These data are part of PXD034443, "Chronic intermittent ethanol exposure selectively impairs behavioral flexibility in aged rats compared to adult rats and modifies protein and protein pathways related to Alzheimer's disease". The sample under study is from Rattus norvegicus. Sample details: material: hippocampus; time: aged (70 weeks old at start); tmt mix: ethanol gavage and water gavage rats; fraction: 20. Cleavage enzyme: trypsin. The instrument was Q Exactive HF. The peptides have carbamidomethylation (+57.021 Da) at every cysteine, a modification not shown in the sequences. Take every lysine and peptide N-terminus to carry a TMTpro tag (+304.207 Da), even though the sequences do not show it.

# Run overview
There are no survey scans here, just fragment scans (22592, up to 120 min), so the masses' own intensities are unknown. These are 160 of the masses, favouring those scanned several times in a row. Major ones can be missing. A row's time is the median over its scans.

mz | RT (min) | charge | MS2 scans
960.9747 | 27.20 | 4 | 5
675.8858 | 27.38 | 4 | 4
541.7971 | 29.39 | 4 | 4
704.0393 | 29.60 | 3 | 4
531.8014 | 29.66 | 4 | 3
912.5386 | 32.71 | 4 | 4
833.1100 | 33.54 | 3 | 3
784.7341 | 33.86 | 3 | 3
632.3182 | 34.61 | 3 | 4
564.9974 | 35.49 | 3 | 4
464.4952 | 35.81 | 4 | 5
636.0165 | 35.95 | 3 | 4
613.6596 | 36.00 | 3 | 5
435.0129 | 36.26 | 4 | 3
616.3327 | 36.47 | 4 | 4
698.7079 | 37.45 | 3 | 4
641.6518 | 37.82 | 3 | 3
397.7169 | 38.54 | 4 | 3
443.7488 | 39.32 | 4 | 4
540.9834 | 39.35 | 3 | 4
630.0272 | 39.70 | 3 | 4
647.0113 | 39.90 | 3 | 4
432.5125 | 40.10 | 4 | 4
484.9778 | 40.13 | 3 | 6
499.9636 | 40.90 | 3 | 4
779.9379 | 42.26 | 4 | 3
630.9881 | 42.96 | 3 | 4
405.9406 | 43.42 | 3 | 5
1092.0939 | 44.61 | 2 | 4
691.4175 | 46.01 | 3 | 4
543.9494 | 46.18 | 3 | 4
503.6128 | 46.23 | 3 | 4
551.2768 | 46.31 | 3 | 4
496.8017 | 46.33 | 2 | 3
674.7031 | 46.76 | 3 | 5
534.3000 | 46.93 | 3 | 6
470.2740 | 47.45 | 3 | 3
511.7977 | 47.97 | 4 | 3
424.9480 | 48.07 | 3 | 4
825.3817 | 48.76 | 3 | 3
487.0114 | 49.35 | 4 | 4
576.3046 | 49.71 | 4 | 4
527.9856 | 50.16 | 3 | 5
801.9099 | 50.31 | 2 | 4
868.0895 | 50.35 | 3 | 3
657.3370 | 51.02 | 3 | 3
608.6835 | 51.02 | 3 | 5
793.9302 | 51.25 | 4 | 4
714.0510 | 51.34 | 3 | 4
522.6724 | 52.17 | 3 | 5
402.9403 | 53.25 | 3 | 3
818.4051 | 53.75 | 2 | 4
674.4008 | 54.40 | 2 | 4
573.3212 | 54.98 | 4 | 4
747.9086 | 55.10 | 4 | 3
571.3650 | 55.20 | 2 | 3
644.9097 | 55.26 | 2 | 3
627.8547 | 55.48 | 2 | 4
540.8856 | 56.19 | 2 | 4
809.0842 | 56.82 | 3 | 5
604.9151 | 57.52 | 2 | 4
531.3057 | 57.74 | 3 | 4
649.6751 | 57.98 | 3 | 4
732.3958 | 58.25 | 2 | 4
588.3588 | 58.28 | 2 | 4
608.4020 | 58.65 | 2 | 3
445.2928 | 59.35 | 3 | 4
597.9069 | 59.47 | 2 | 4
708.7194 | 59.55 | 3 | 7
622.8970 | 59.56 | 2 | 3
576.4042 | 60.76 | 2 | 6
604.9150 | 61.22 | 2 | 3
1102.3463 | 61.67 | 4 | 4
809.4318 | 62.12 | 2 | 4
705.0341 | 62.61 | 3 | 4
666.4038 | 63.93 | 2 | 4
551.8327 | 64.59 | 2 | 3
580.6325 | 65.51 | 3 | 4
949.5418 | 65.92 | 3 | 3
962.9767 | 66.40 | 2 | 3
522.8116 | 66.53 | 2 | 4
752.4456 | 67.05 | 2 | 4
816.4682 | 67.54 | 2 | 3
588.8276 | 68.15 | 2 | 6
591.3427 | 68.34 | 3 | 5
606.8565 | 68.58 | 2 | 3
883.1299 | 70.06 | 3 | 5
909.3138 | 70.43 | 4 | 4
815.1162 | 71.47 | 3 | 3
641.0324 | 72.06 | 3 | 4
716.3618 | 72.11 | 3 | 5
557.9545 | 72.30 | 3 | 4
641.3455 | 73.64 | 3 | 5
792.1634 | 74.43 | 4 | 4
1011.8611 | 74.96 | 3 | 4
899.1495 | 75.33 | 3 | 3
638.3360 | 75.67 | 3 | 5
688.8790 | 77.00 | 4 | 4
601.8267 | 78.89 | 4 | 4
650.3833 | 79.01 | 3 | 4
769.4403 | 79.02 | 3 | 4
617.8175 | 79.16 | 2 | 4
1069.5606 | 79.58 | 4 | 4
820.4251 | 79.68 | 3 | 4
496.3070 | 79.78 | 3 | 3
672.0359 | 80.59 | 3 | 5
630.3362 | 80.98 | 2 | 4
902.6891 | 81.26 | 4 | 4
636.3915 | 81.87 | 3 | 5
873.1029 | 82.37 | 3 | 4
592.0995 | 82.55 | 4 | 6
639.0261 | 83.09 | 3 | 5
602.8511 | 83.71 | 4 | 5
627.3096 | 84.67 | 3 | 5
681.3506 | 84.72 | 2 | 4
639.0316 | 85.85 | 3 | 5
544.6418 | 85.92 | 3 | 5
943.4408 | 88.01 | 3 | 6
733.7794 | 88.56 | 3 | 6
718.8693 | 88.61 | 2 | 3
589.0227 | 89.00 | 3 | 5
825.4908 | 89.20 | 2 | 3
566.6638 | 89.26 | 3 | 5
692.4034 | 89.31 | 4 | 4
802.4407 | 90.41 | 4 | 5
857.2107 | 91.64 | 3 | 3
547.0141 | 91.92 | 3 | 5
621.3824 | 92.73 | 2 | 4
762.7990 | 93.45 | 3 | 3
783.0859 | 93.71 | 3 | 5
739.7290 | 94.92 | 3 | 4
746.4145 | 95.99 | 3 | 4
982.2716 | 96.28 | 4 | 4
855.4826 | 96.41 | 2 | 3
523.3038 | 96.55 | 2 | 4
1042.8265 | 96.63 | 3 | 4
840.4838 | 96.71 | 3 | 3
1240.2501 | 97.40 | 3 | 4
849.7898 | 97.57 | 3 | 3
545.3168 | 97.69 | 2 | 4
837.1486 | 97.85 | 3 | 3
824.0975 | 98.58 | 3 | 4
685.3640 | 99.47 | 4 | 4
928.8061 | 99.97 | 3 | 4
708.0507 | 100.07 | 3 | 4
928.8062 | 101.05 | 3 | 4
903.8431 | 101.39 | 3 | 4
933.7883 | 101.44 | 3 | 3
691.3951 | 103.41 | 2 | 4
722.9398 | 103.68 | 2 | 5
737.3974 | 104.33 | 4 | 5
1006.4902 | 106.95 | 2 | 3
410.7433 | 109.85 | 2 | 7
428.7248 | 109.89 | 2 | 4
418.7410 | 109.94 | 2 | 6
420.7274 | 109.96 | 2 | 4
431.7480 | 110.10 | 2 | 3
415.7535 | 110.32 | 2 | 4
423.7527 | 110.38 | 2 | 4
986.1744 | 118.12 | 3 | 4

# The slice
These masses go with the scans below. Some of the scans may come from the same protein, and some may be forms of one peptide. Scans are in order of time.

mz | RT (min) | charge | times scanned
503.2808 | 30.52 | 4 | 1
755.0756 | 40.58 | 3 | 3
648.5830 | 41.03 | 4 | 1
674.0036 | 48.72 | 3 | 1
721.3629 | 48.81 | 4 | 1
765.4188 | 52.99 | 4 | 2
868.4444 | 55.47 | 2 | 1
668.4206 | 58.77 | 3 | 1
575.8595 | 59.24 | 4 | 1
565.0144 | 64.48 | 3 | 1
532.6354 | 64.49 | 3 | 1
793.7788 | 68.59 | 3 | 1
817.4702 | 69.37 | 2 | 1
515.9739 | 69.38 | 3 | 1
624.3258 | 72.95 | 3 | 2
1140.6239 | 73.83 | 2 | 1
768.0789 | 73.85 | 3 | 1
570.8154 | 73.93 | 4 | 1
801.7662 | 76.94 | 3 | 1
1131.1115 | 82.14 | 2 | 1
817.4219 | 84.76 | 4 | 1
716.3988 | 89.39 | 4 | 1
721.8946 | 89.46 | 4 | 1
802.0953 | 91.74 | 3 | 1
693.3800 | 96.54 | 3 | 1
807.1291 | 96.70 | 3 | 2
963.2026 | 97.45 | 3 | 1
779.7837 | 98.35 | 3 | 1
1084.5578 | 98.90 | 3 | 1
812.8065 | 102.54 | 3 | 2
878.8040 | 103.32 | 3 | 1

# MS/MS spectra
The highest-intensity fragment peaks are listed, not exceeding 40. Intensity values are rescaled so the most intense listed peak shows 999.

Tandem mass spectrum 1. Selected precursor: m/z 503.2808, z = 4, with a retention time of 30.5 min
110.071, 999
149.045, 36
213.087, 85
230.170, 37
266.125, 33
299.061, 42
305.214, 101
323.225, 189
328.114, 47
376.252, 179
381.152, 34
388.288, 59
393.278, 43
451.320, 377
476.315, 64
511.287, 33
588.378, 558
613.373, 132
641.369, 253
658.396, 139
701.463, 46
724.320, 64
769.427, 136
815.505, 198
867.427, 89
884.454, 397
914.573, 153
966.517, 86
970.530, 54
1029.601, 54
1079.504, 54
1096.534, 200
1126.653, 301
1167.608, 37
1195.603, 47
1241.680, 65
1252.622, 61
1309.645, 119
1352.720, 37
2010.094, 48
Peak identities: 110.07 is H immonium; 213.09 is int DP; 266.13 is int QH; 305.21 is tag ion; 328.11 is int DPD; 376.25 is b1; 381.15 is int HQD; 451.32 is y1; 476.32 is a2; 588.38 is y2; 613.37 is a3; 641.37 is b3; 701.46 is y3; 769.43 is b4; 815.51 is y5; 867.43 is b5-NH3; 884.45 is b5; 914.57 is y6; 1029.60 is y7; 1079.50 is b7-NH3; 1096.53 is b7; 1126.65 is y8; 1167.61 is a8; 1195.60 is b8; 1241.68 is y9; 1252.62 is b9; 1309.65 is b10; 1352.72 is y10-NH3; 2010.09 is parent
Leading candidate: AQHQDPDVGGLHK
Conf.: firm, 99%
Next best: none found
From: DnaJ heat shock protein family (Hsp40) member B2 (Dnajb2, A0A8I6A3U5)

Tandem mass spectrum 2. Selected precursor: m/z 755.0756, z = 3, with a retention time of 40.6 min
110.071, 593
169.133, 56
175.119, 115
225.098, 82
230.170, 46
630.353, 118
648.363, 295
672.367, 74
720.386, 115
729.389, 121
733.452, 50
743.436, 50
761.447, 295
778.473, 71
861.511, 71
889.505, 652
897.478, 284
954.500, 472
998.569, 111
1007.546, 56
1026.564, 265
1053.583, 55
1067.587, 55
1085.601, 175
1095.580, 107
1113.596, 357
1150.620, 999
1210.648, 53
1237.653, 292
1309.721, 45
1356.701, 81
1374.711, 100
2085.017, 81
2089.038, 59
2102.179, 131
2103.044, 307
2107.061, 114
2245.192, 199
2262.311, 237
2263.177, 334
Peak identities: 110.07 is H immonium; 175.12 is y1; 225.10 is int HS; 630.35 is b4-H2O; 648.36 is b4; 672.37 is y6; 729.39 is y7; 733.45 is a5; 743.44 is b5-H2O; 761.45 is b5; 861.51 is a6; 889.51 is b6; 897.48 is y9; 954.50 is y10; 998.57 is a7; 1026.56 is b7; 1085.60 is a8; 1095.58 is b8-H2O; 1113.60 is b8; 1150.62 is y12; 1210.65 is b9; 1237.65 is y13; 1309.72 is b10; 1356.70 is y14-H2O; 1374.71 is y14
Leading candidate: GQGTLQHSPVGPAGPASIER
Conf.: firm, 99%
Next best: none found
From: Cleavage stimulation factor subunit 2 (Cstf2, A0A8J8XR33)

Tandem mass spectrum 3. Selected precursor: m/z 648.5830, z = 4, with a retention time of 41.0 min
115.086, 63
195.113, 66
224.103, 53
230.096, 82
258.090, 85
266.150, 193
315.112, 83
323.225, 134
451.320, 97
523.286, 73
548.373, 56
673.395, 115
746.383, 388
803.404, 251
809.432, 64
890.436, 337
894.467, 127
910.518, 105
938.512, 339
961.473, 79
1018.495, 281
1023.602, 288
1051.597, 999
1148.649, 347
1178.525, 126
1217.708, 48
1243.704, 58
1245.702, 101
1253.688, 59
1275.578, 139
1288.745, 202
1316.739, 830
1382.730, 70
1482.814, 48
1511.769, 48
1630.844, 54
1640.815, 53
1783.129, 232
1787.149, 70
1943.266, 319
Peak identities: 195.11 is int PP; 230.10 is int PC-CO; 258.09 is int PC; 266.15 is int PPA; 315.11 is int PCG; 673.40 is b3; 746.38 is y6; 803.40 is y7; 890.44 is y8; 910.52 is a5; 938.51 is b5; 961.47 is y9; 1018.50 is y10; 1023.60 is a6; 1051.60 is b6; 1148.65 is b7; 1178.53 is y11; 1217.71 is a8; 1245.70 is b8; 1275.58 is y12; 1288.75 is a9; 1316.74 is b9; 1630.84 is b12
Leading candidate: RPDQHLPPAPCGASGPPETFR
Conf.: firm, 99%
Next best: none found
From: Numb-like protein (Numbl, A1L1I3)

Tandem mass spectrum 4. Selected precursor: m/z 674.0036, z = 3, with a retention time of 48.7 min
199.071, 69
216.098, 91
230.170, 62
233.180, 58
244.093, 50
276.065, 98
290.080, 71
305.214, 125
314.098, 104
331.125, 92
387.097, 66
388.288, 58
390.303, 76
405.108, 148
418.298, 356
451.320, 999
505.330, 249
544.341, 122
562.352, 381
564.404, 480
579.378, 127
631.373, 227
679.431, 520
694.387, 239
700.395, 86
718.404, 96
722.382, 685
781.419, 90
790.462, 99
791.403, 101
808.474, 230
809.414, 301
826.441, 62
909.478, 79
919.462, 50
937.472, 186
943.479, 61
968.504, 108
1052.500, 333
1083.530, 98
Peak identities: 216.10 is int SQ; 244.09 is int QD; 276.07 is int DC; 290.08 is int CE; 305.21 is tag ion; 331.13 is int SQD; 387.10 is int DCE-H2O; 390.30 is a1; 405.11 is int DCE; 418.30 is b1; 451.32 is y1; 505.33 is b2; 544.34 is b3-H2O; 562.35 is b3; 564.40 is y2; 679.43 is y3; 694.39 is a4; 722.38 is b4; 781.42 is a5; 790.46 is y4-H2O; 791.40 is b5-H2O; 808.47 is y4; 809.41 is b5; 909.48 is a6; 919.46 is b6-H2O; 937.47 is b6; 968.50 is y5; 1052.50 is b7; 1083.53 is y6
Leading candidate: LSGCSQDCEDLK
Conf.: firm, 99%
Next best: none found
From: Prolow-density lipoprotein receptor-related protein 1 (Lrp1, G3V928)

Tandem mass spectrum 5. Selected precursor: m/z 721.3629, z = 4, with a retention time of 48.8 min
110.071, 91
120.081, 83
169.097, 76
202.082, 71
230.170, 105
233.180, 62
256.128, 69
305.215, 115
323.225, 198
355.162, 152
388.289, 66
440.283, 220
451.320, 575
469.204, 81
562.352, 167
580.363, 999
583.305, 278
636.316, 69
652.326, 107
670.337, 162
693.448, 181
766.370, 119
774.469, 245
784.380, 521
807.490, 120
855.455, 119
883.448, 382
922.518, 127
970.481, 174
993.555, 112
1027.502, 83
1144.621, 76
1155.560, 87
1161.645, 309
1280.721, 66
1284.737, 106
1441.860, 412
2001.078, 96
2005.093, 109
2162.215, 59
Peak identities: 120.08 is F immonium; 169.10 is int PA; 202.08 is int SN; 256.13 is int SPA; 305.22 is tag ion; 355.16 is int PAAD; 440.28 is a1; 451.32 is y1; 469.20 is int PAADN; 562.35 is y2-H2O; 580.36 is y2; 583.31 is b2; 652.33 is b3-H2O; 670.34 is b3; 693.45 is y3; 766.37 is b4-H2O; 784.38 is b4; 807.49 is y4; 855.46 is a5; 883.45 is b5; 922.52 is y5; 970.48 is b6; 993.56 is y6; 1027.50 is b7; 1144.62 is y8-NH3; 1155.56 is b8; 1161.65 is y8
Leading candidate: YDSNVSGQSSFGTSPAADNIEK
Conf.: firm, 99%
Next best: none found
From: OCIA domain-containing protein 1 (Ociad1, Q5XIG4)

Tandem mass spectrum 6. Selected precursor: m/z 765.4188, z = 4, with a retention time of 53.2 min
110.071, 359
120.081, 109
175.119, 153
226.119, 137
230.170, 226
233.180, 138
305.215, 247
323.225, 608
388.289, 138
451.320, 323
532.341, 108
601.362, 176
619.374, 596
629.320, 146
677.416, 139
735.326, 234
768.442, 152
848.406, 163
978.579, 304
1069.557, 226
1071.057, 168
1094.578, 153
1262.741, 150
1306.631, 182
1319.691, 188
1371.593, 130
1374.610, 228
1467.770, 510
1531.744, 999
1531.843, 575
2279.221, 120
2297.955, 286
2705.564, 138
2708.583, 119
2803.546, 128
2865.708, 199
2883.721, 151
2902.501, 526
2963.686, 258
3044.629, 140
Peak identities: none made
Leading candidate: not identified

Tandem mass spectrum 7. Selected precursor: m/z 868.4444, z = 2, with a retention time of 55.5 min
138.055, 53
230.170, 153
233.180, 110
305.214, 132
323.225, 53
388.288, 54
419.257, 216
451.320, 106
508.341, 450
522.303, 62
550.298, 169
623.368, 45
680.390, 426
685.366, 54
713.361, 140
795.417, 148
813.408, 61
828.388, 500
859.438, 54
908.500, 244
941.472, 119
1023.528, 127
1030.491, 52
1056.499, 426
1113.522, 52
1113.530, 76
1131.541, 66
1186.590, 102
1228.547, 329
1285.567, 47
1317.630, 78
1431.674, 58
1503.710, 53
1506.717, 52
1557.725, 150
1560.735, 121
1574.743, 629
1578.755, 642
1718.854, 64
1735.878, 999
Peak identities: 305.21 is tag ion; 419.26 is b1; 451.32 is y1; 508.34 is y2; 522.30 is a2; 550.30 is b2; 623.37 is y3; 680.39 is y4; 685.37 is a3; 713.36 is b3; 795.42 is y5; 828.39 is b4; 859.44 is parent-H2O^2; 908.50 is y6; 941.47 is b5; 1023.53 is y7; 1056.50 is b6; 1113.52 is b7; 1186.59 is y8; 1228.55 is b8; 1285.57 is b9; 1317.63 is y9; 1735.88 is parent
Leading candidate: NMYDLDGDGK
Conf.: firm, 99%
Next best: none found
From: Visinin-like protein 1 (Vsnl1, P62762)

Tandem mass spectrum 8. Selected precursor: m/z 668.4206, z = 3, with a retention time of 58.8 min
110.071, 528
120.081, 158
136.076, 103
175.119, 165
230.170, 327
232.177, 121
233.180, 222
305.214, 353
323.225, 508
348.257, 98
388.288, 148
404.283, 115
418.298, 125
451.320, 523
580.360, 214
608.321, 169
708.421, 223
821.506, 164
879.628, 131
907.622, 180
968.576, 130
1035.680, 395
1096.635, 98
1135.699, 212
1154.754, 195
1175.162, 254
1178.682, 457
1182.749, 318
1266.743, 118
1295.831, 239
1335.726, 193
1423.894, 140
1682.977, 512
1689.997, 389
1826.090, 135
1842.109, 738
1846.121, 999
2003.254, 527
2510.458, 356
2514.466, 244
Peak identities: 120.08 is F immonium; 305.21 is tag ion; 451.32 is y1; 580.36 is y2; 708.42 is y3; 821.51 is y4; 879.63 is a3; 907.62 is b3; 968.58 is y5; 1035.68 is b4; 1096.64 is y6; 1154.75 is a5; 1182.75 is b5; 1266.74 is y8; 1295.83 is b6; 1423.89 is b7; 2003.25 is parent
Leading candidate: KGIQFLQEK
Conf.: firm, 99%
Next best: none found
From: Golgi brefeldin A resistant guanine nucleotide exchange factor 1 (Gbf1, F1M8X9)

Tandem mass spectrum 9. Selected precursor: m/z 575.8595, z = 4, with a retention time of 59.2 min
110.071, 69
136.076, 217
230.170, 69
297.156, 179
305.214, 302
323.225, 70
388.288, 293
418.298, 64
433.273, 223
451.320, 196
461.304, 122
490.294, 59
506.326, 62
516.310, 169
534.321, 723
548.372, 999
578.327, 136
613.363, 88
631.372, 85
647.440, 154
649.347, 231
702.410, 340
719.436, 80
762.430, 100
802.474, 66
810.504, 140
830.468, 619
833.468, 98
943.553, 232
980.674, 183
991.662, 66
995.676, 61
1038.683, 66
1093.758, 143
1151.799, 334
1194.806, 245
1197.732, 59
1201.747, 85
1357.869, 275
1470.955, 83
Peak identities: 136.08 is Y immonium; 297.16 is int PAQ; 305.21 is tag ion; 433.27 is b1; 451.32 is y1; 506.33 is a2; 516.31 is b2-H2O; 534.32 is b2; 548.37 is y2; 613.36 is b3-H2O; 631.37 is b3; 647.44 is int TLK; 702.41 is b4; 802.47 is a5; 810.50 is int YTLK; 830.47 is b5; 943.55 is b6; 980.67 is y3; 1093.76 is y4; 1194.81 is y5; 1357.87 is y6; 1470.96 is y7
Leading candidate: QTPAQLYTLKPK
Conf.: firm, 99%
Next best: none found
From: Bifunctional purine biosynthesis protein ATIC (Atic, O35567)

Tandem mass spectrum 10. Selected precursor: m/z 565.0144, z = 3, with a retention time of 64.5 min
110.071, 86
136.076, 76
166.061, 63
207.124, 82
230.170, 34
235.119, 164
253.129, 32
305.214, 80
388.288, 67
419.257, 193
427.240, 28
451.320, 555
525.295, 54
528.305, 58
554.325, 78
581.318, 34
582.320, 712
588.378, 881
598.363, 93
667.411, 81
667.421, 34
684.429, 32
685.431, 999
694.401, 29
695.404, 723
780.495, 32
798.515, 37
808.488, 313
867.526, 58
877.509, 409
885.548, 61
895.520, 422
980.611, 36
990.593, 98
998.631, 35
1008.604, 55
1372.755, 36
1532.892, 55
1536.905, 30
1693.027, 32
Peak identities: 110.07 is H immonium; 136.08 is Y immonium; 207.12 is int PH-CO; 235.12 is int PH; 305.21 is tag ion; 419.26 is b1; 451.32 is y1; 554.33 is a2; 582.32 is b2; 588.38 is y2; 667.41 is a3; 667.42 is y3-H2O; 685.43 is y3; 695.40 is b3; 780.50 is a4; 798.52 is y4; 808.49 is b4; 867.53 is a5; 877.51 is b5-H2O; 885.55 is y5; 895.52 is b5; 980.61 is a6; 990.59 is b6-H2O; 998.63 is y6; 1008.60 is b6; 1693.03 is parent
Leading candidate: NYLLSLPHK
Conf.: firm, 99%
Next best: none found
From: Mitogen-activated protein kinase 1 (Mapk1, P63086)

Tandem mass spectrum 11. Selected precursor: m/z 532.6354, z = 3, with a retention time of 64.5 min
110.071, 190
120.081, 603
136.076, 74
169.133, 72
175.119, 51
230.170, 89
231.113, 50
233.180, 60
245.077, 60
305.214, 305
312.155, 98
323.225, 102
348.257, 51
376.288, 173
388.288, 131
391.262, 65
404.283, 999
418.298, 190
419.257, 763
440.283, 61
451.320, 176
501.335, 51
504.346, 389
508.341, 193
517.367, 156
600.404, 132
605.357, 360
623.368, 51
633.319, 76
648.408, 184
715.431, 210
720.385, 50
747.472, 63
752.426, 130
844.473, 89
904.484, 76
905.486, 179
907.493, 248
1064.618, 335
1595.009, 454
Peak identities: 120.08 is F immonium; 245.08 is int DE; 305.21 is tag ion; 312.16 is int PVD; 376.29 is a1; 404.28 is b1; 451.32 is y1; 501.34 is b2; 508.34 is y2; 600.40 is b3; 605.36 is y3; 715.43 is b4; 752.43 is y4; 844.47 is b5
Leading candidate: VPVDEFD[Dehydrated]GK
Conf.: good, 90%
Next best: none found
From: ATP-dependent RNA helicase DDX1 (Ddx1, Q641Y8)

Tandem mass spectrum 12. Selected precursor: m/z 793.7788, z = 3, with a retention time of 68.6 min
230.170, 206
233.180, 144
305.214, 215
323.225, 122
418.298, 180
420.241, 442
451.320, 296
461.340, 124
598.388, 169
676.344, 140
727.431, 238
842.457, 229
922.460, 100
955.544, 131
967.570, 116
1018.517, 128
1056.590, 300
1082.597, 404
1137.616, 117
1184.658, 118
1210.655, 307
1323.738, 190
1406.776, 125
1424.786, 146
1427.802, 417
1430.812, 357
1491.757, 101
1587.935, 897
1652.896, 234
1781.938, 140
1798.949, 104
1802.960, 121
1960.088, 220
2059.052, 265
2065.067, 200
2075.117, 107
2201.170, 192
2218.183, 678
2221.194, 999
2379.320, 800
Peak identities: 305.21 is tag ion; 420.24 is b1; 451.32 is y1; 598.39 is y2; 727.43 is y3; 842.46 is y4; 955.54 is y5; 967.57 is b3; 1056.59 is y6; 1082.60 is b4; 1210.66 is b5; 1323.74 is b6; 1406.78 is b7-H2O; 1424.79 is b7; 1652.90 is b9; 1781.94 is b10; 1960.09 is y11; 2379.32 is parent
Leading candidate: N[Deamidated]KDDQITLDEFK
Conf.: firm, 99%
Next best: none found
From: Visinin-like protein 1 (Vsnl1, P62762)

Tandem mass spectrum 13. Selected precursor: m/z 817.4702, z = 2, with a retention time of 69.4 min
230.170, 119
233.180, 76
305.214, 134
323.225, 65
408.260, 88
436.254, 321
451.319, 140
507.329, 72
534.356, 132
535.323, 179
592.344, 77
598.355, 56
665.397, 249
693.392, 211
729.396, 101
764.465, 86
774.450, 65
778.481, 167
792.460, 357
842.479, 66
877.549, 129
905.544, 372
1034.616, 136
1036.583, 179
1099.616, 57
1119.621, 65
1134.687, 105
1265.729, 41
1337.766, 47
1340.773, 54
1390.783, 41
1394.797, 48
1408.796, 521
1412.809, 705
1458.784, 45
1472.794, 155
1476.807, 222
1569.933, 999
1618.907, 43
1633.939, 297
Peak identities: 305.21 is tag ion; 408.26 is a1; 436.25 is b1; 451.32 is y1; 507.33 is a2; 534.36 is y2-CH4SO; 535.32 is b2; 592.34 is b3; 598.36 is y2; 665.40 is a4; 693.39 is b4; 729.40 is y3; 764.47 is a5; 774.45 is b5-H2O; 778.48 is y4-CH4SO; 792.46 is b5; 842.48 is y4; 877.55 is a6; 905.54 is b6; 1036.58 is b7; 1099.62 is y7; 1119.62 is b8-CH4SO; 1134.69 is y8-CH4SO; 1633.94 is parent
Leading candidate: MVGTVIMM[Oxidation]K
Conf.: firm, 99%
Next best: none found
From: Visinin-like protein 1 (Vsnl1, P62762)

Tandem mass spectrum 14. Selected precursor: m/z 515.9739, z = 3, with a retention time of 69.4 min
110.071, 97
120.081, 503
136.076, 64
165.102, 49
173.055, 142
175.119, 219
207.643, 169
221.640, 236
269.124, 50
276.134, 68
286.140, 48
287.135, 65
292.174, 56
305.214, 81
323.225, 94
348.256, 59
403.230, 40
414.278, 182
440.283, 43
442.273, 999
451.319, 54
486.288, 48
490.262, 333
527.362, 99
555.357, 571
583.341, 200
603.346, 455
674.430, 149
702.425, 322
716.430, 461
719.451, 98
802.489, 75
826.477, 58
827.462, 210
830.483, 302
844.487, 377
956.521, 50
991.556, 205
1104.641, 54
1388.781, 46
Peak identities: 110.07 is H immonium; 120.08 is F immonium; 175.12 is y1; 221.64 is b1^2; 276.13 is int FQ; 287.14 is y2-NH3; 305.21 is tag ion; 403.23 is y3; 414.28 is a1; 442.27 is b1; 490.26 is y4; 527.36 is a2; 555.36 is b2; 603.35 is y5; 674.43 is a3; 702.43 is b3; 716.43 is y6; 802.49 is a4; 826.48 is y7-H2O; 827.46 is y7-NH3; 830.48 is b4; 844.49 is y7; 991.56 is y8; 1104.64 is y9
Leading candidate: HLFQLLSVER
Conf.: firm, 99%
Next best: none found
From: Golgi brefeldin A resistant guanine nucleotide exchange factor 1 (Gbf1, F1M8X9)

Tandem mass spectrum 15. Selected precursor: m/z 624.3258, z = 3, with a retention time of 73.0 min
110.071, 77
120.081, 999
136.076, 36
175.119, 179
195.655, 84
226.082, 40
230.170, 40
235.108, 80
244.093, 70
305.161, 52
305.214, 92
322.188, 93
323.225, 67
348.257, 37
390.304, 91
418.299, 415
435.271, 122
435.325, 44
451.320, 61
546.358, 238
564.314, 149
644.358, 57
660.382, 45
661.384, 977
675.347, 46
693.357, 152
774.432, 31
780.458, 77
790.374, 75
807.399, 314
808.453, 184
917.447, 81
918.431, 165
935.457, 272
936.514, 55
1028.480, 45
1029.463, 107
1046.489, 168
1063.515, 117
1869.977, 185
Peak identities: 120.08 is F immonium; 175.12 is y1; 244.09 is int QD; 305.16 is y2-NH3; 305.21 is tag ion; 322.19 is y2; 390.30 is a1; 418.30 is b1; 435.27 is y3; 546.36 is b2; 564.31 is y4; 644.36 is b3-NH3; 661.38 is b3; 675.35 is y5-H2O; 693.36 is y5; 780.46 is a4; 790.37 is y6-NH3; 807.40 is y6; 808.45 is b4; 917.45 is y7-H2O; 918.43 is y7-NH3; 935.46 is y7; 936.51 is b5; 1046.49 is y8-NH3; 1063.52 is y8
Leading candidate: IQDFQQNEELFR
Conf.: firm, 99%
Next best: none found
From: Phytanoyl-CoA dioxygenase, peroxisomal (Phyh, P57093)

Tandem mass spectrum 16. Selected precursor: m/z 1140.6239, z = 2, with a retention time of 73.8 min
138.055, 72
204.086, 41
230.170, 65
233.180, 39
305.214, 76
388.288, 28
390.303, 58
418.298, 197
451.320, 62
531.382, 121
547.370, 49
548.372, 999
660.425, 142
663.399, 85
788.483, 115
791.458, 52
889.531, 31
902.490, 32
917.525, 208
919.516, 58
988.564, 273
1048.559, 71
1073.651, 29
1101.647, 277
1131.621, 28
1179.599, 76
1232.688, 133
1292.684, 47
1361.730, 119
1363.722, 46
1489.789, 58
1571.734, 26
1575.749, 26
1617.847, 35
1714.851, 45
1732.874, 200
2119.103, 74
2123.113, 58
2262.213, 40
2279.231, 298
Peak identities: 305.21 is tag ion; 390.30 is a1; 418.30 is b1; 451.32 is y1; 531.38 is b2; 548.37 is y2; 660.43 is b3; 663.40 is y3; 788.48 is b4; 791.46 is y4; 889.53 is a5; 902.49 is y5-NH3; 917.53 is b5; 919.52 is y5; 988.56 is b6; 1048.56 is y6; 1073.65 is a7; 1101.65 is b7; 1131.62 is parent-H2O^2; 1179.60 is y7; 1232.69 is b8; 1292.68 is y8; 1361.73 is b9; 1363.72 is y9; 1489.79 is b10; 1617.85 is b11; 1714.85 is b12-H2O; 1732.87 is b12
Leading candidate: LLEQEALMEQQDPK
Conf.: firm, 99%
Next best: none found
From: Formin-like 2 (Fmnl2, A0ABK0LBX3)

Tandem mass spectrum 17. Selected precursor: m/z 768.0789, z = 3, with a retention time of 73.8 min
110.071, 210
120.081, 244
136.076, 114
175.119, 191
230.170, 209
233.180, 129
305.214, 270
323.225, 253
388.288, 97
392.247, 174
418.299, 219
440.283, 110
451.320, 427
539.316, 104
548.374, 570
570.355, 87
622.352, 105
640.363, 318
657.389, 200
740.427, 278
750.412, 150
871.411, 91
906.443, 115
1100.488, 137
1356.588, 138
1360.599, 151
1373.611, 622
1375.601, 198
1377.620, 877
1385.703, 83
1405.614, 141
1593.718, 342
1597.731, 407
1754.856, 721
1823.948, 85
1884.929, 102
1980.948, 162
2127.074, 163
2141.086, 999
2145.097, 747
Peak identities: none made
Leading candidate: unassigned

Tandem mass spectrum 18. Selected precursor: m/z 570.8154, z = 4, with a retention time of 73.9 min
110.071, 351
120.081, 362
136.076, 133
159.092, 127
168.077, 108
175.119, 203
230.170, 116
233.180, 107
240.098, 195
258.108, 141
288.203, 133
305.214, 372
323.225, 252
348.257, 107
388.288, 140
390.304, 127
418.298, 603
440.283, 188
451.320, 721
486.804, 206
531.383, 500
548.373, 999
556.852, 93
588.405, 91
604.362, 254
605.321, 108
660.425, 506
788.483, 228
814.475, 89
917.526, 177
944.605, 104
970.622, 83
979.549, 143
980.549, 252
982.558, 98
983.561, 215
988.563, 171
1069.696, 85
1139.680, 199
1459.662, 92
Same neutral mass as scan 16, at another charge and at about the same time. The peaks in common include scan 16's b1, b2, b3, b4, b5, b6, y1 and y2.
Peak identities: 240.10 is int EQ-H2O; 258.11 is int EQ; 305.21 is tag ion; 390.30 is a1; 418.30 is b1; 451.32 is y1; 531.38 is b2; 548.37 is y2; 660.43 is b3; 788.48 is b4; 917.53 is b5; 988.56 is b6
Leading candidate: LLEQEALMEQQDPK
Conf.: firm, 99%
Next best: none found
From: Formin-like 2 (Fmnl2, A0ABK0LBX3)

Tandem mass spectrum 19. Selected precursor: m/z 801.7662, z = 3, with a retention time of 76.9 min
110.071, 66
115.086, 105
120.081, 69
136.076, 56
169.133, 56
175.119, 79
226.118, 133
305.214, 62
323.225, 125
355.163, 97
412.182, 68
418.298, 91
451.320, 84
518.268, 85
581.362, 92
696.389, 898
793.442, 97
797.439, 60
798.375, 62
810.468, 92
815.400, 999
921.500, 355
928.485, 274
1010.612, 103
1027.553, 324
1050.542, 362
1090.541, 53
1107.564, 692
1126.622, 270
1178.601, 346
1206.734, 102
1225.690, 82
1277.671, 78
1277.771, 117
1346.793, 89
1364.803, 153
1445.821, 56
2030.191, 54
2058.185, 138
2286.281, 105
Peak identities: 136.08 is Y immonium; 175.12 is y1; 226.12 is int PQ; 305.21 is tag ion; 355.16 is int PQE; 412.18 is int PQEG; 418.30 is b1; 518.27 is y4; 581.36 is b2; 696.39 is b3; 793.44 is b4; 798.38 is y7-NH3; 815.40 is y7; 921.50 is b5; 928.49 is y8; 1027.55 is y9; 1050.54 is b6; 1090.54 is b7-NH3; 1107.56 is b7; 1126.62 is y10; 1178.60 is b8; 1225.69 is y11; 1277.67 is b9
Leading candidate: IYDPQEGAVVVLPAESQQR
Conf.: firm, 99%
Next best: none found
From: Testis expressed gene 10 (Predicted) (Tex10, A6KJF4)

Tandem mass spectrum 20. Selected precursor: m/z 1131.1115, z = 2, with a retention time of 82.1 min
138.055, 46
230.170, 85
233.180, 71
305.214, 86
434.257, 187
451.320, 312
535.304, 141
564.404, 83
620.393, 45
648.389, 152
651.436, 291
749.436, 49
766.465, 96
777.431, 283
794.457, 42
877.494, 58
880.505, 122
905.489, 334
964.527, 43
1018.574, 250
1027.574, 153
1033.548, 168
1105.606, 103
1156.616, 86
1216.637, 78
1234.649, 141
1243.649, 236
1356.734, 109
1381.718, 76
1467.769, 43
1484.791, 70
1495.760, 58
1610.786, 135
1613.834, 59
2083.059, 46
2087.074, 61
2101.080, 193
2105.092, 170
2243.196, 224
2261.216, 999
Peak identities: 305.21 is tag ion; 434.26 is b1; 451.32 is y1; 535.30 is b2; 564.40 is y2; 620.39 is a3; 648.39 is b3; 651.44 is y3; 749.44 is y4-NH3; 766.47 is y4; 777.43 is b4; 877.49 is a5; 880.51 is y5; 905.49 is b5; 1018.57 is b6; 1027.57 is y6; 1105.61 is b7; 1156.62 is y7; 1216.64 is b8-H2O; 1234.65 is b8; 1243.65 is y8; 1356.73 is y9; 1381.72 is b9; 1467.77 is y10-NH3; 1484.79 is y10; 1495.76 is b10; 1610.79 is b11; 1613.83 is y11; 2261.22 is parent
Leading candidate: ETLEQLSEFNDSLK
Conf.: firm, 99%
Next best: none found
From: Protein LZIC (Lzic, Q5PQN7)

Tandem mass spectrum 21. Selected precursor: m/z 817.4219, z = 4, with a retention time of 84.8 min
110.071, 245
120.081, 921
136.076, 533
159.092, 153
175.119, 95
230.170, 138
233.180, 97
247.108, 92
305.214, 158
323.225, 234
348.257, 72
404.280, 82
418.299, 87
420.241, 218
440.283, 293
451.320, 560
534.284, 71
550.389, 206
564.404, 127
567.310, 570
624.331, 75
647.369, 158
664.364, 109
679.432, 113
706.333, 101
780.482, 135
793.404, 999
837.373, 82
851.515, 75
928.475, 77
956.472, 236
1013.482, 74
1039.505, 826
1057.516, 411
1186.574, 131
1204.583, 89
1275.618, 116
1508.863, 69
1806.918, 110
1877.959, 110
Peak identities: 110.07 is H immonium; 159.09 is W immonium; 305.21 is tag ion; 420.24 is b1; 451.32 is y1; 534.28 is b2; 564.40 is y2; 706.33 is b4; 837.37 is b5
Leading candidate: DNGN[Deamidated]MPDVPSHPQEPLGPSLEWLK
Conf.: tentative, 40%
Next best: DNGN[Deamidated]MPDVPSHPQEPLGPSLEWIK - tentative, 40%; DN[Deamidated]GNMPDVPSHPQEPLGPSLEWLK - speculative, 10%
From: NADH dehydrogenase [ubiquinone] 1 alpha subcomplex subunit 3 (Ndufa3, A0ABK0M3U7)

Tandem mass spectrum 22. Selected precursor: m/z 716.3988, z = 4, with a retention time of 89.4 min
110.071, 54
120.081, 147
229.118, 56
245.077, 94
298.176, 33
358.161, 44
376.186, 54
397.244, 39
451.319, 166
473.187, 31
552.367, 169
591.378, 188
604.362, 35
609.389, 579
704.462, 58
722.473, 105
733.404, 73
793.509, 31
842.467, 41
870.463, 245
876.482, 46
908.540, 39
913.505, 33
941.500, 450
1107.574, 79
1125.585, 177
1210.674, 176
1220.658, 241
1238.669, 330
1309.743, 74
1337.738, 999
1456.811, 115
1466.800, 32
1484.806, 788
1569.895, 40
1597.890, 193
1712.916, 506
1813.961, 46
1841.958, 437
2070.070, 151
Peak identities: 110.07 is H immonium; 120.08 is F immonium; 229.12 is int ID; 245.08 is int DE; 298.18 is int PSI; 358.16 is int IDE; 376.19 is int FID; 397.24 is int PSIV; 451.32 is y1; 473.19 is int DEID; 552.37 is y2; 591.38 is y3-H2O; 604.36 is b3; 609.39 is y3; 704.46 is y4-H2O; 722.47 is y4; 733.40 is b4; 793.51 is y5; 842.47 is a5; 870.46 is b5; 908.54 is y6; 913.51 is a6; 941.50 is b6; 1107.57 is b8-H2O; 1125.59 is b8; 1210.67 is a9; 1220.66 is b9-H2O; 1238.67 is b9; 1309.74 is a10; 1337.74 is b10; 1456.81 is a11; 1466.80 is b11-H2O; 1484.81 is b11; 1569.90 is a12; 1597.89 is b12; 1712.92 is b13; 1813.96 is a14; 1841.96 is b14; 2070.07 is b16
Leading candidate: VAEEHAPSIVFIDEIDAIGTK
Conf.: firm, 99%
Next best: none found
From: 26S proteasome regulatory subunit 4 (Psmc1, P62193)

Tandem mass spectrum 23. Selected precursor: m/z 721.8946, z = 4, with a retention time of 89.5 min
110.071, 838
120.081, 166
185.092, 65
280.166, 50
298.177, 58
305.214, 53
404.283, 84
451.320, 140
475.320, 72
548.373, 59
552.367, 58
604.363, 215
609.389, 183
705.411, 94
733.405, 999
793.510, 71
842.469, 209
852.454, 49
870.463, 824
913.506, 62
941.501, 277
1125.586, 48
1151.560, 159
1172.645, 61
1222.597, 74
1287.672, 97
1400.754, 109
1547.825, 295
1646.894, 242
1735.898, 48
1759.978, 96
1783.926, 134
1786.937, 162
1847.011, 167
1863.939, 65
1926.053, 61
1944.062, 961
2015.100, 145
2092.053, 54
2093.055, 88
Relative to scan 22, this peptide measures about 21.98 Da heavier. Shared peaks include scan 22's b4, b5, b6, b8, y1, y2, y3 and y5. Moved by the same mass: scan 22's b14 to 1863.94, b16 to 2092.05.
Peak identities: 110.07 is H immonium; 120.08 is F immonium; 185.09 is int PS; 280.17 is int PSI-H2O; 298.18 is int PSI; 305.21 is tag ion; 404.28 is b1; 451.32 is y1; 475.32 is b2; 552.37 is y2; 604.36 is b3; 609.39 is y3; 705.41 is a4; 733.41 is b4; 793.51 is y5; 842.47 is a5; 852.45 is b5-H2O; 870.46 is b5; 913.51 is a6; 941.50 is b6; 1125.59 is b8; 1287.67 is y9; 1400.75 is y10; 1547.83 is y11; 1646.89 is y12; 1759.98 is y13; 1847.01 is y14; 1863.94 is b14; 1926.05 is y15-H2O; 1944.06 is y15; 2015.10 is y16; 2092.05 is b16; 2093.06 is b16 M+1
Leading candidate: VAEEHAPSIVFIDEIDAIGTK and a sodium ion in place of a proton (+21.982 Da), position not fixed by the fragments
Conf.: good, 90%
Next best: none found
From: 26S proteasome regulatory subunit 4 (Psmc1, P62193)

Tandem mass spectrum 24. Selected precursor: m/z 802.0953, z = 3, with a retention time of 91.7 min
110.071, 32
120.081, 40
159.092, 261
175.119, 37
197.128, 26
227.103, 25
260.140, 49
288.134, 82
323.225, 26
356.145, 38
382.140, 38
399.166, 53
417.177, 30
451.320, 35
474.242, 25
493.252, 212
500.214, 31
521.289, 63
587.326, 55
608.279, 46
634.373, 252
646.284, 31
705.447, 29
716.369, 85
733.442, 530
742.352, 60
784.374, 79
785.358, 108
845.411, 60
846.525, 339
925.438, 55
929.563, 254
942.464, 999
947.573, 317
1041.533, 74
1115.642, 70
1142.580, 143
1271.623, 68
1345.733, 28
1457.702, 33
Peak identities: 159.09 is W immonium; 175.12 is y1; 197.13 is int VP; 227.10 is int PE; 260.14 is int TW-CO; 288.13 is int TW; 356.15 is int PEE; 399.17 is int TWE-H2O; 417.18 is int TWE; 474.24 is y4; 521.29 is b2; 587.33 is y5; 634.37 is b3; 705.45 is a4; 716.37 is y6; 733.44 is b4; 845.41 is y7; 846.53 is b5; 925.44 is y8-NH3; 929.56 is b6-H2O; 942.46 is y8; 947.57 is b6; 1041.53 is y9; 1115.64 is b7-H2O; 1142.58 is y10; 1271.62 is y11; 1345.73 is b9-H2O; 1457.70 is y12
Leading candidate: SELVITWETVPEELQNGR
Conf.: firm, 99%
Next best: none found
From: Contactin-4 (Cntn4, Q62845)

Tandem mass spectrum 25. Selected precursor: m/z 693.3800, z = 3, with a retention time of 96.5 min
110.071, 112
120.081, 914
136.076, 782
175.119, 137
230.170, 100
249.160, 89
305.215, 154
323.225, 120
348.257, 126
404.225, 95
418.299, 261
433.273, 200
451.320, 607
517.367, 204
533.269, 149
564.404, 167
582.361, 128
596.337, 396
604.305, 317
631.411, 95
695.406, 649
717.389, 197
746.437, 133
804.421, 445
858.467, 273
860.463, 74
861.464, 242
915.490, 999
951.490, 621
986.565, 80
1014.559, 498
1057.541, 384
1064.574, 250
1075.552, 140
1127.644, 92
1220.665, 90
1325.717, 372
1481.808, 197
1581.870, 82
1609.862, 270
Peak identities: 120.08 is F immonium; 136.08 is Y immonium; 175.12 is y1; 305.22 is tag ion; 404.23 is y3; 433.27 is b1; 533.27 is y4; 596.34 is b2; 604.31 is y5; 695.41 is b3; 717.39 is y6; 804.42 is y7; 858.47 is b4; 915.49 is b5; 951.49 is y8; 986.57 is a6; 1014.56 is b6; 1064.57 is y9; 1127.64 is b7; 1220.67 is y11
Leading candidate: QYVYGVLFSLAETQR
Conf.: firm, 99%
Next best: none found
From: Family with sequence similarity 120 member C (Fam120c, A0A8I6A052)

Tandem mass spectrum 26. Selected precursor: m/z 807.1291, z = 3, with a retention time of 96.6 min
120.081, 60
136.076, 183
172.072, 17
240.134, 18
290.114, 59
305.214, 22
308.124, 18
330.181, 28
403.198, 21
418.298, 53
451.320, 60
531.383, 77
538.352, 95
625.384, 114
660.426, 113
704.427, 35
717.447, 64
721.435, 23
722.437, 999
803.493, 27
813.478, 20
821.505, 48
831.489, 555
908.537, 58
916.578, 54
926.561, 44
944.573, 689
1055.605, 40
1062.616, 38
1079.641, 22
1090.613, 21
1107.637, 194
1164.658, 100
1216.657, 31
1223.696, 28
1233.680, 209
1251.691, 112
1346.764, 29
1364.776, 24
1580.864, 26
Peak identities: 120.08 is F immonium; 136.08 is Y immonium; 172.07 is int GN; 290.11 is int YGS-H2O; 305.21 is tag ion; 308.12 is int YGS; 418.30 is b1; 451.32 is y1; 531.38 is b2; 538.35 is y2; 625.38 is y3; 660.43 is b3; 704.43 is y4-H2O; 717.45 is b4; 722.44 is y4; 803.49 is y5-H2O; 813.48 is b5-H2O; 821.51 is y5; 831.49 is b5; 908.54 is y6; 916.58 is a6; 926.56 is b6-H2O; 944.57 is b6; 1055.61 is y7; 1079.64 is a7; 1090.61 is b7-NH3; 1107.64 is b7; 1164.66 is b8; 1223.70 is a9; 1233.68 is b9-H2O; 1251.69 is b9; 1346.76 is b10-H2O; 1364.78 is b10; 1580.86 is b12-H2O
Leading candidate: LLEGNLYGSLFSVPSSK
Conf.: firm, 99%
Next best: none found
From: Glutamate receptor ionotropic, NMDA 2A (Grin2a, Q00959)

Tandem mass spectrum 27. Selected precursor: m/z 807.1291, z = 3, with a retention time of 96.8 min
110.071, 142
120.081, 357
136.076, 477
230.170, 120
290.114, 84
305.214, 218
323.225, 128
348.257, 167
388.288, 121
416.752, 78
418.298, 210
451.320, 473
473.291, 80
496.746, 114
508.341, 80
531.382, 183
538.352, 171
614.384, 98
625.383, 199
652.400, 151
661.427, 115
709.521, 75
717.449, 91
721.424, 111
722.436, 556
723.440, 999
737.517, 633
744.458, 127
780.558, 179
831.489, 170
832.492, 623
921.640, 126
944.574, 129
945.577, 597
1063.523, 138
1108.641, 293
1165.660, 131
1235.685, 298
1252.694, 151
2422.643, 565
Same precursor as scan 26 and at about the same time. The peaks in common include that scan's b2, b4, b5, b6, y1, y2, y3 and y4.
Peak identities: 120.08 is F immonium; 136.08 is Y immonium; 305.21 is tag ion; 418.30 is b1; 451.32 is y1; 531.38 is b2; 538.35 is y2; 625.38 is y3; 717.45 is b4; 722.44 is y4; 831.49 is b5; 944.57 is b6
Leading candidate: LLEGNLYGSLFSVPSSK
Conf.: firm, 99%
Next best: none found
From: Glutamate receptor ionotropic, NMDA 2A (Grin2a, Q00959)

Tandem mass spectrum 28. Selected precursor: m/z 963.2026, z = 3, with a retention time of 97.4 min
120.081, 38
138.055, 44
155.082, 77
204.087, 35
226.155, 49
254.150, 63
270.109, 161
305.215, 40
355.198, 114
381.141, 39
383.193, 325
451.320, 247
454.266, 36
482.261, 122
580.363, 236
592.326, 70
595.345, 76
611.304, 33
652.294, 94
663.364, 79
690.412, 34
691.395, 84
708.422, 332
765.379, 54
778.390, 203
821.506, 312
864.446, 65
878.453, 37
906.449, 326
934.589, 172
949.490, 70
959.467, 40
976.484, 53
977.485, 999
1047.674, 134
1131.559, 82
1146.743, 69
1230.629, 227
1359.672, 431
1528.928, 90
Peak identities: 155.08 is int PG; 254.15 is int PGV; 270.11 is int PGD; 305.22 is tag ion; 383.19 is int PGVE; 451.32 is y1; 482.26 is int PGDIV; 580.36 is y2; 592.33 is b3; 595.35 is int PGDIVL; 663.36 is b4; 690.41 is y3-H2O; 691.40 is y3-NH3; 708.42 is y3; 778.39 is b5; 821.51 is y4; 878.45 is a6; 906.45 is b6; 934.59 is y5; 949.49 is a7; 959.47 is b7-H2O; 977.49 is b7; 1047.67 is y6; 1131.56 is b9; 1146.74 is y7; 1230.63 is b10; 1359.67 is b11; 1528.93 is y11
Leading candidate: TGEADQAPGVEPGDIVLLLQEK
Conf.: firm, 99%
Next best: none found
From: DnaJ homolog subfamily A member 2 (Dnaja2, F7F428)

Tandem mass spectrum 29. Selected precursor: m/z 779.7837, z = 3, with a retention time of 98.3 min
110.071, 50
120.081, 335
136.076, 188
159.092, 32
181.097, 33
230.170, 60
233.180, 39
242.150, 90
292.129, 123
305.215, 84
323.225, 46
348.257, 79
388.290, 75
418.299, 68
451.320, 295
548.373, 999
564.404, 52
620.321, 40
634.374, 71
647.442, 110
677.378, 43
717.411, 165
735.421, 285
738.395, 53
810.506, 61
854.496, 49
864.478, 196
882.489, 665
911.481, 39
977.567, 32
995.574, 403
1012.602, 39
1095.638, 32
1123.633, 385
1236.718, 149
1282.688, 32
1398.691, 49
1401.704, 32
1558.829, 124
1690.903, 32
Peak identities: 120.08 is F immonium; 136.08 is Y immonium; 242.15 is int LQ; 292.13 is int YQ; 305.22 is tag ion; 418.30 is b1; 451.32 is y1; 548.37 is y2; 634.37 is b3; 647.44 is y3; 717.41 is b4-H2O; 735.42 is b4; 810.51 is y4; 854.50 is a5; 864.48 is b5-H2O; 882.49 is b5; 977.57 is b6-H2O; 995.57 is b6; 1095.64 is a7; 1123.63 is b7; 1236.72 is b8; 1690.90 is b11
Leading candidate: LSETFLQIYQYVPK
Conf.: firm, 99%
Next best: none found
From: Rho GTPase-activating protein 7 (Dlc1, Q63744)

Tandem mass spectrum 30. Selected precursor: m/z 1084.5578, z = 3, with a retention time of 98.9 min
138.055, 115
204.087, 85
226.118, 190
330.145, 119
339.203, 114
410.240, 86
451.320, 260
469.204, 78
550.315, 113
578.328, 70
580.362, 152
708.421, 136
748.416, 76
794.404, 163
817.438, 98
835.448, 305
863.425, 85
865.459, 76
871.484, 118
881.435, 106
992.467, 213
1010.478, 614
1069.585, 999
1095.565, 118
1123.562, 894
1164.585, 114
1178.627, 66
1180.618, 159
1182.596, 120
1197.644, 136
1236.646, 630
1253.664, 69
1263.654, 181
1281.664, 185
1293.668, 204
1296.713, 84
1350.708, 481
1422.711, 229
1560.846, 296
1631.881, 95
Peak identities: 226.12 is int QP; 451.32 is y1; 578.33 is b2; 580.36 is y2; 708.42 is y3; 794.40 is b4; 863.43 is b5-H2O; 871.48 is y4; 881.44 is b5; 992.47 is b6-H2O; 1010.48 is b6; 1069.59 is y6; 1095.57 is a7; 1123.56 is b7; 1180.62 is y7-NH3; 1197.64 is y7; 1236.65 is b8; 1293.67 is b9; 1296.71 is y8; 1422.71 is b10
Leading candidate: CLSESELIGELSADFVQPTYQEK
Conf.: firm, 99%
Next best: none found
From: Calpastatin (Cast, P27321)

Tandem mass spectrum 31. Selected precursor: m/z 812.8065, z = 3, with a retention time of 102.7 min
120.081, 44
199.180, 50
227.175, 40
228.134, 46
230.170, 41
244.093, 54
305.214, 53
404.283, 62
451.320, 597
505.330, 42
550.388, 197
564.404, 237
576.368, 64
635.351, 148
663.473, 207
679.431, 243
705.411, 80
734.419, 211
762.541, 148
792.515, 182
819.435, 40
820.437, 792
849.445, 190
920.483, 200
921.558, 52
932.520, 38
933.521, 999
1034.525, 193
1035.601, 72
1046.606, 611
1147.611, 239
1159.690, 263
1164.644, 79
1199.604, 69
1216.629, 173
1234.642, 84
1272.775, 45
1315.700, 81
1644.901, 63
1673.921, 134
Peak identities: 199.18 is int LI-CO; 227.18 is int LI; 244.09 is int EN; 305.21 is tag ion; 404.28 is b1; 451.32 is y1; 505.33 is b2; 564.40 is y2; 576.37 is b3; 679.43 is y3; 705.41 is b4; 792.52 is y4; 820.44 is b5; 921.56 is y5; 933.52 is b6; 1035.60 is y6; 1046.61 is b7; 1147.61 is y7-NH3; 1159.69 is b8; 1164.64 is y7; 1272.78 is b9; 1644.90 is b12
Leading candidate: VTAEDLILIENELDIK
Conf.: firm, 99%
Next best: none found
From: Large ribosomal subunit protein bL21m (Mrpl21, A0A8I5ZYV7)
Probably mixed in: GCIVDANLSVLNLVIVK [z=3] - 550.39 is y2; 635.35 is b3; 663.47 is y3; 734.42 is b4; 762.54 is y4; 849.45 is b5; 920.48 is b6; 1034.53 is b7; 1234.64 is b9; 1673.92 is b13

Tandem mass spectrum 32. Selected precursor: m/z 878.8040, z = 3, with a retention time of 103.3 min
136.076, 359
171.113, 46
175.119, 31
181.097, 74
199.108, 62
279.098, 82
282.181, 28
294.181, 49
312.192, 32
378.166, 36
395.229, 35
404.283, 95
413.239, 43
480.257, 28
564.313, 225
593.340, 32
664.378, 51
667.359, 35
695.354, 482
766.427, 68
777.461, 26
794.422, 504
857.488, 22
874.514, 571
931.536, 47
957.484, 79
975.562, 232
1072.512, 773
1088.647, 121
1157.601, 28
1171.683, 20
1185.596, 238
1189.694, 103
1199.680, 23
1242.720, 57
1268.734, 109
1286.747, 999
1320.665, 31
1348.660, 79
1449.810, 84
Peak identities: 136.08 is Y immonium; 171.11 is int PT-CO; 175.12 is y1; 181.10 is int PT-H2O; 199.11 is int PT; 279.10 is int YD; 282.18 is int PLA; 294.18 is int PTL-H2O; 312.19 is int PTL; 378.17 is int VYD; 404.28 is b1; 413.24 is int PTLT; 480.26 is y4; 564.31 is b2; 593.34 is y5; 664.38 is y6; 667.36 is a3; 695.35 is b3; 766.43 is a4; 777.46 is y7; 794.42 is b4; 857.49 is y8-NH3; 874.51 is y8; 957.48 is b5; 975.56 is y9; 1072.51 is b6; 1088.65 is y10; 1157.60 is a7; 1171.68 is y11-H2O; 1185.60 is b7; 1189.69 is y11; 1268.73 is y12-H2O; 1286.75 is y12; 1320.67 is a8; 1348.66 is b8; 1449.81 is y13
Leading candidate: VCMVYDLYPTLTPLAIAYAR
Conf.: firm, 99%
Next best: none found
From: Bifunctional purine biosynthesis protein ATIC (Atic, O35567)

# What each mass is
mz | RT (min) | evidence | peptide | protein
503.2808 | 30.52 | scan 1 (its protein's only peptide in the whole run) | AQHQDPDVGGLHK | Dnajb2 (rests on one peptide)
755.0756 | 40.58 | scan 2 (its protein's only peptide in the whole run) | GQGTLQHSPVGPAGPASIER | Cstf2 (rests on one peptide)
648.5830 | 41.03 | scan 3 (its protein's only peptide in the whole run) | RPDQHLPPAPCGASGPPETFR | Numbl (rests on one peptide)
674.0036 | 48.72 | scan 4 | LSGCSQDCEDLK | Lrp1
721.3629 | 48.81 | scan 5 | YDSNVSGQSSFGTSPAADNIEK | Ociad1
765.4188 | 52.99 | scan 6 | not assigned | -
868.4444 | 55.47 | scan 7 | NMYDLDGDGK | Vsnl1
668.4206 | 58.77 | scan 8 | KGIQFLQEK | Gbf1
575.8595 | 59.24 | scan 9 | QTPAQLYTLKPK | Atic
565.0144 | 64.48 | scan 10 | NYLLSLPHK | Mapk1
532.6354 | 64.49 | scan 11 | VPVDEFD[Dehydrated]GK | Ddx1
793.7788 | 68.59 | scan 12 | N[Deamidated]KDDQITLDEFK | Vsnl1
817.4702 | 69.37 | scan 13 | MVGTVIMM[Oxidation]K | Vsnl1
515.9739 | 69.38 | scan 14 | HLFQLLSVER | Gbf1
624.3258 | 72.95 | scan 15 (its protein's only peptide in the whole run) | IQDFQQNEELFR | Phyh (rests on one peptide)
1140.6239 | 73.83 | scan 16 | LLEQEALMEQQDPK | Fmnl2
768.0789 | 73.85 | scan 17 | not assigned | -
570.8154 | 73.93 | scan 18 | LLEQEALMEQQDPK | Fmnl2
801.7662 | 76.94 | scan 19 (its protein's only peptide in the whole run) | IYDPQEGAVVVLPAESQQR | Tex10 (rests on one peptide)
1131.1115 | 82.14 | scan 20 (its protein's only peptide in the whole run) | ETLEQLSEFNDSLK | Lzic (rests on one peptide)
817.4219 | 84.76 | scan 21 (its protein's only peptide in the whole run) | DNGN[Deamidated]MPDVPSHPQEPLGPSLEWLK (site uncertain) | Ndufa3 (rests on one peptide)
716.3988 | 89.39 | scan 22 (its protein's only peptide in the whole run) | VAEEHAPSIVFIDEIDAIGTK | Psmc1 (rests on one peptide)
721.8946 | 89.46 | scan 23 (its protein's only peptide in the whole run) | VAEEHAPSIVFIDEIDAIGTK plus a sodium ion in place of a proton (+21.982 Da), site not determined | Psmc1 (rests on one peptide)
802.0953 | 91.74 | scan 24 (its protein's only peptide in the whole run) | SELVITWETVPEELQNGR | Cntn4 (rests on one peptide)
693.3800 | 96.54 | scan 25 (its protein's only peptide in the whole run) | QYVYGVLFSLAETQR | Fam120c (rests on one peptide)
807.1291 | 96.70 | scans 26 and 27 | LLEGNLYGSLFSVPSSK | Grin2a
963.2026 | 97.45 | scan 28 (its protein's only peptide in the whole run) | TGEADQAPGVEPGDIVLLLQEK | Dnaja2 (rests on one peptide)
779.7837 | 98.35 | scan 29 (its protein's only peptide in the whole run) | LSETFLQIYQYVPK | Dlc1 (rests on one peptide)
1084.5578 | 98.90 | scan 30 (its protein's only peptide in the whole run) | CLSESELIGELSADFVQPTYQEK | Cast (rests on one peptide)
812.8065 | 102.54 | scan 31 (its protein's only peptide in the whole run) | VTAEDLILIENELDIK | Mrpl21 (rests on one peptide)
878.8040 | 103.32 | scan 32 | VCMVYDLYPTLTPLAIAYAR | Atic

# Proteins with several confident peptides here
- Scans 7, 12 and 13: 3 peptides of Visinin-like protein 1 (Vsnl1, P62762). These scans cover residues 106-115, 131-139 and 161-172 of its 191 residues.
- Scans 8 and 14: 2 peptides of Golgi brefeldin A resistant guanine nucleotide exchange factor 1 (Gbf1, F1M8X9). These scans cover residues 461-470 and 717-725 of its 1862 residues.
- Scans 9 and 32: 2 peptides of Bifunctional purine biosynthesis protein ATIC (Atic, O35567). These scans cover residues 214-225 and 286-305 of its 592 residues.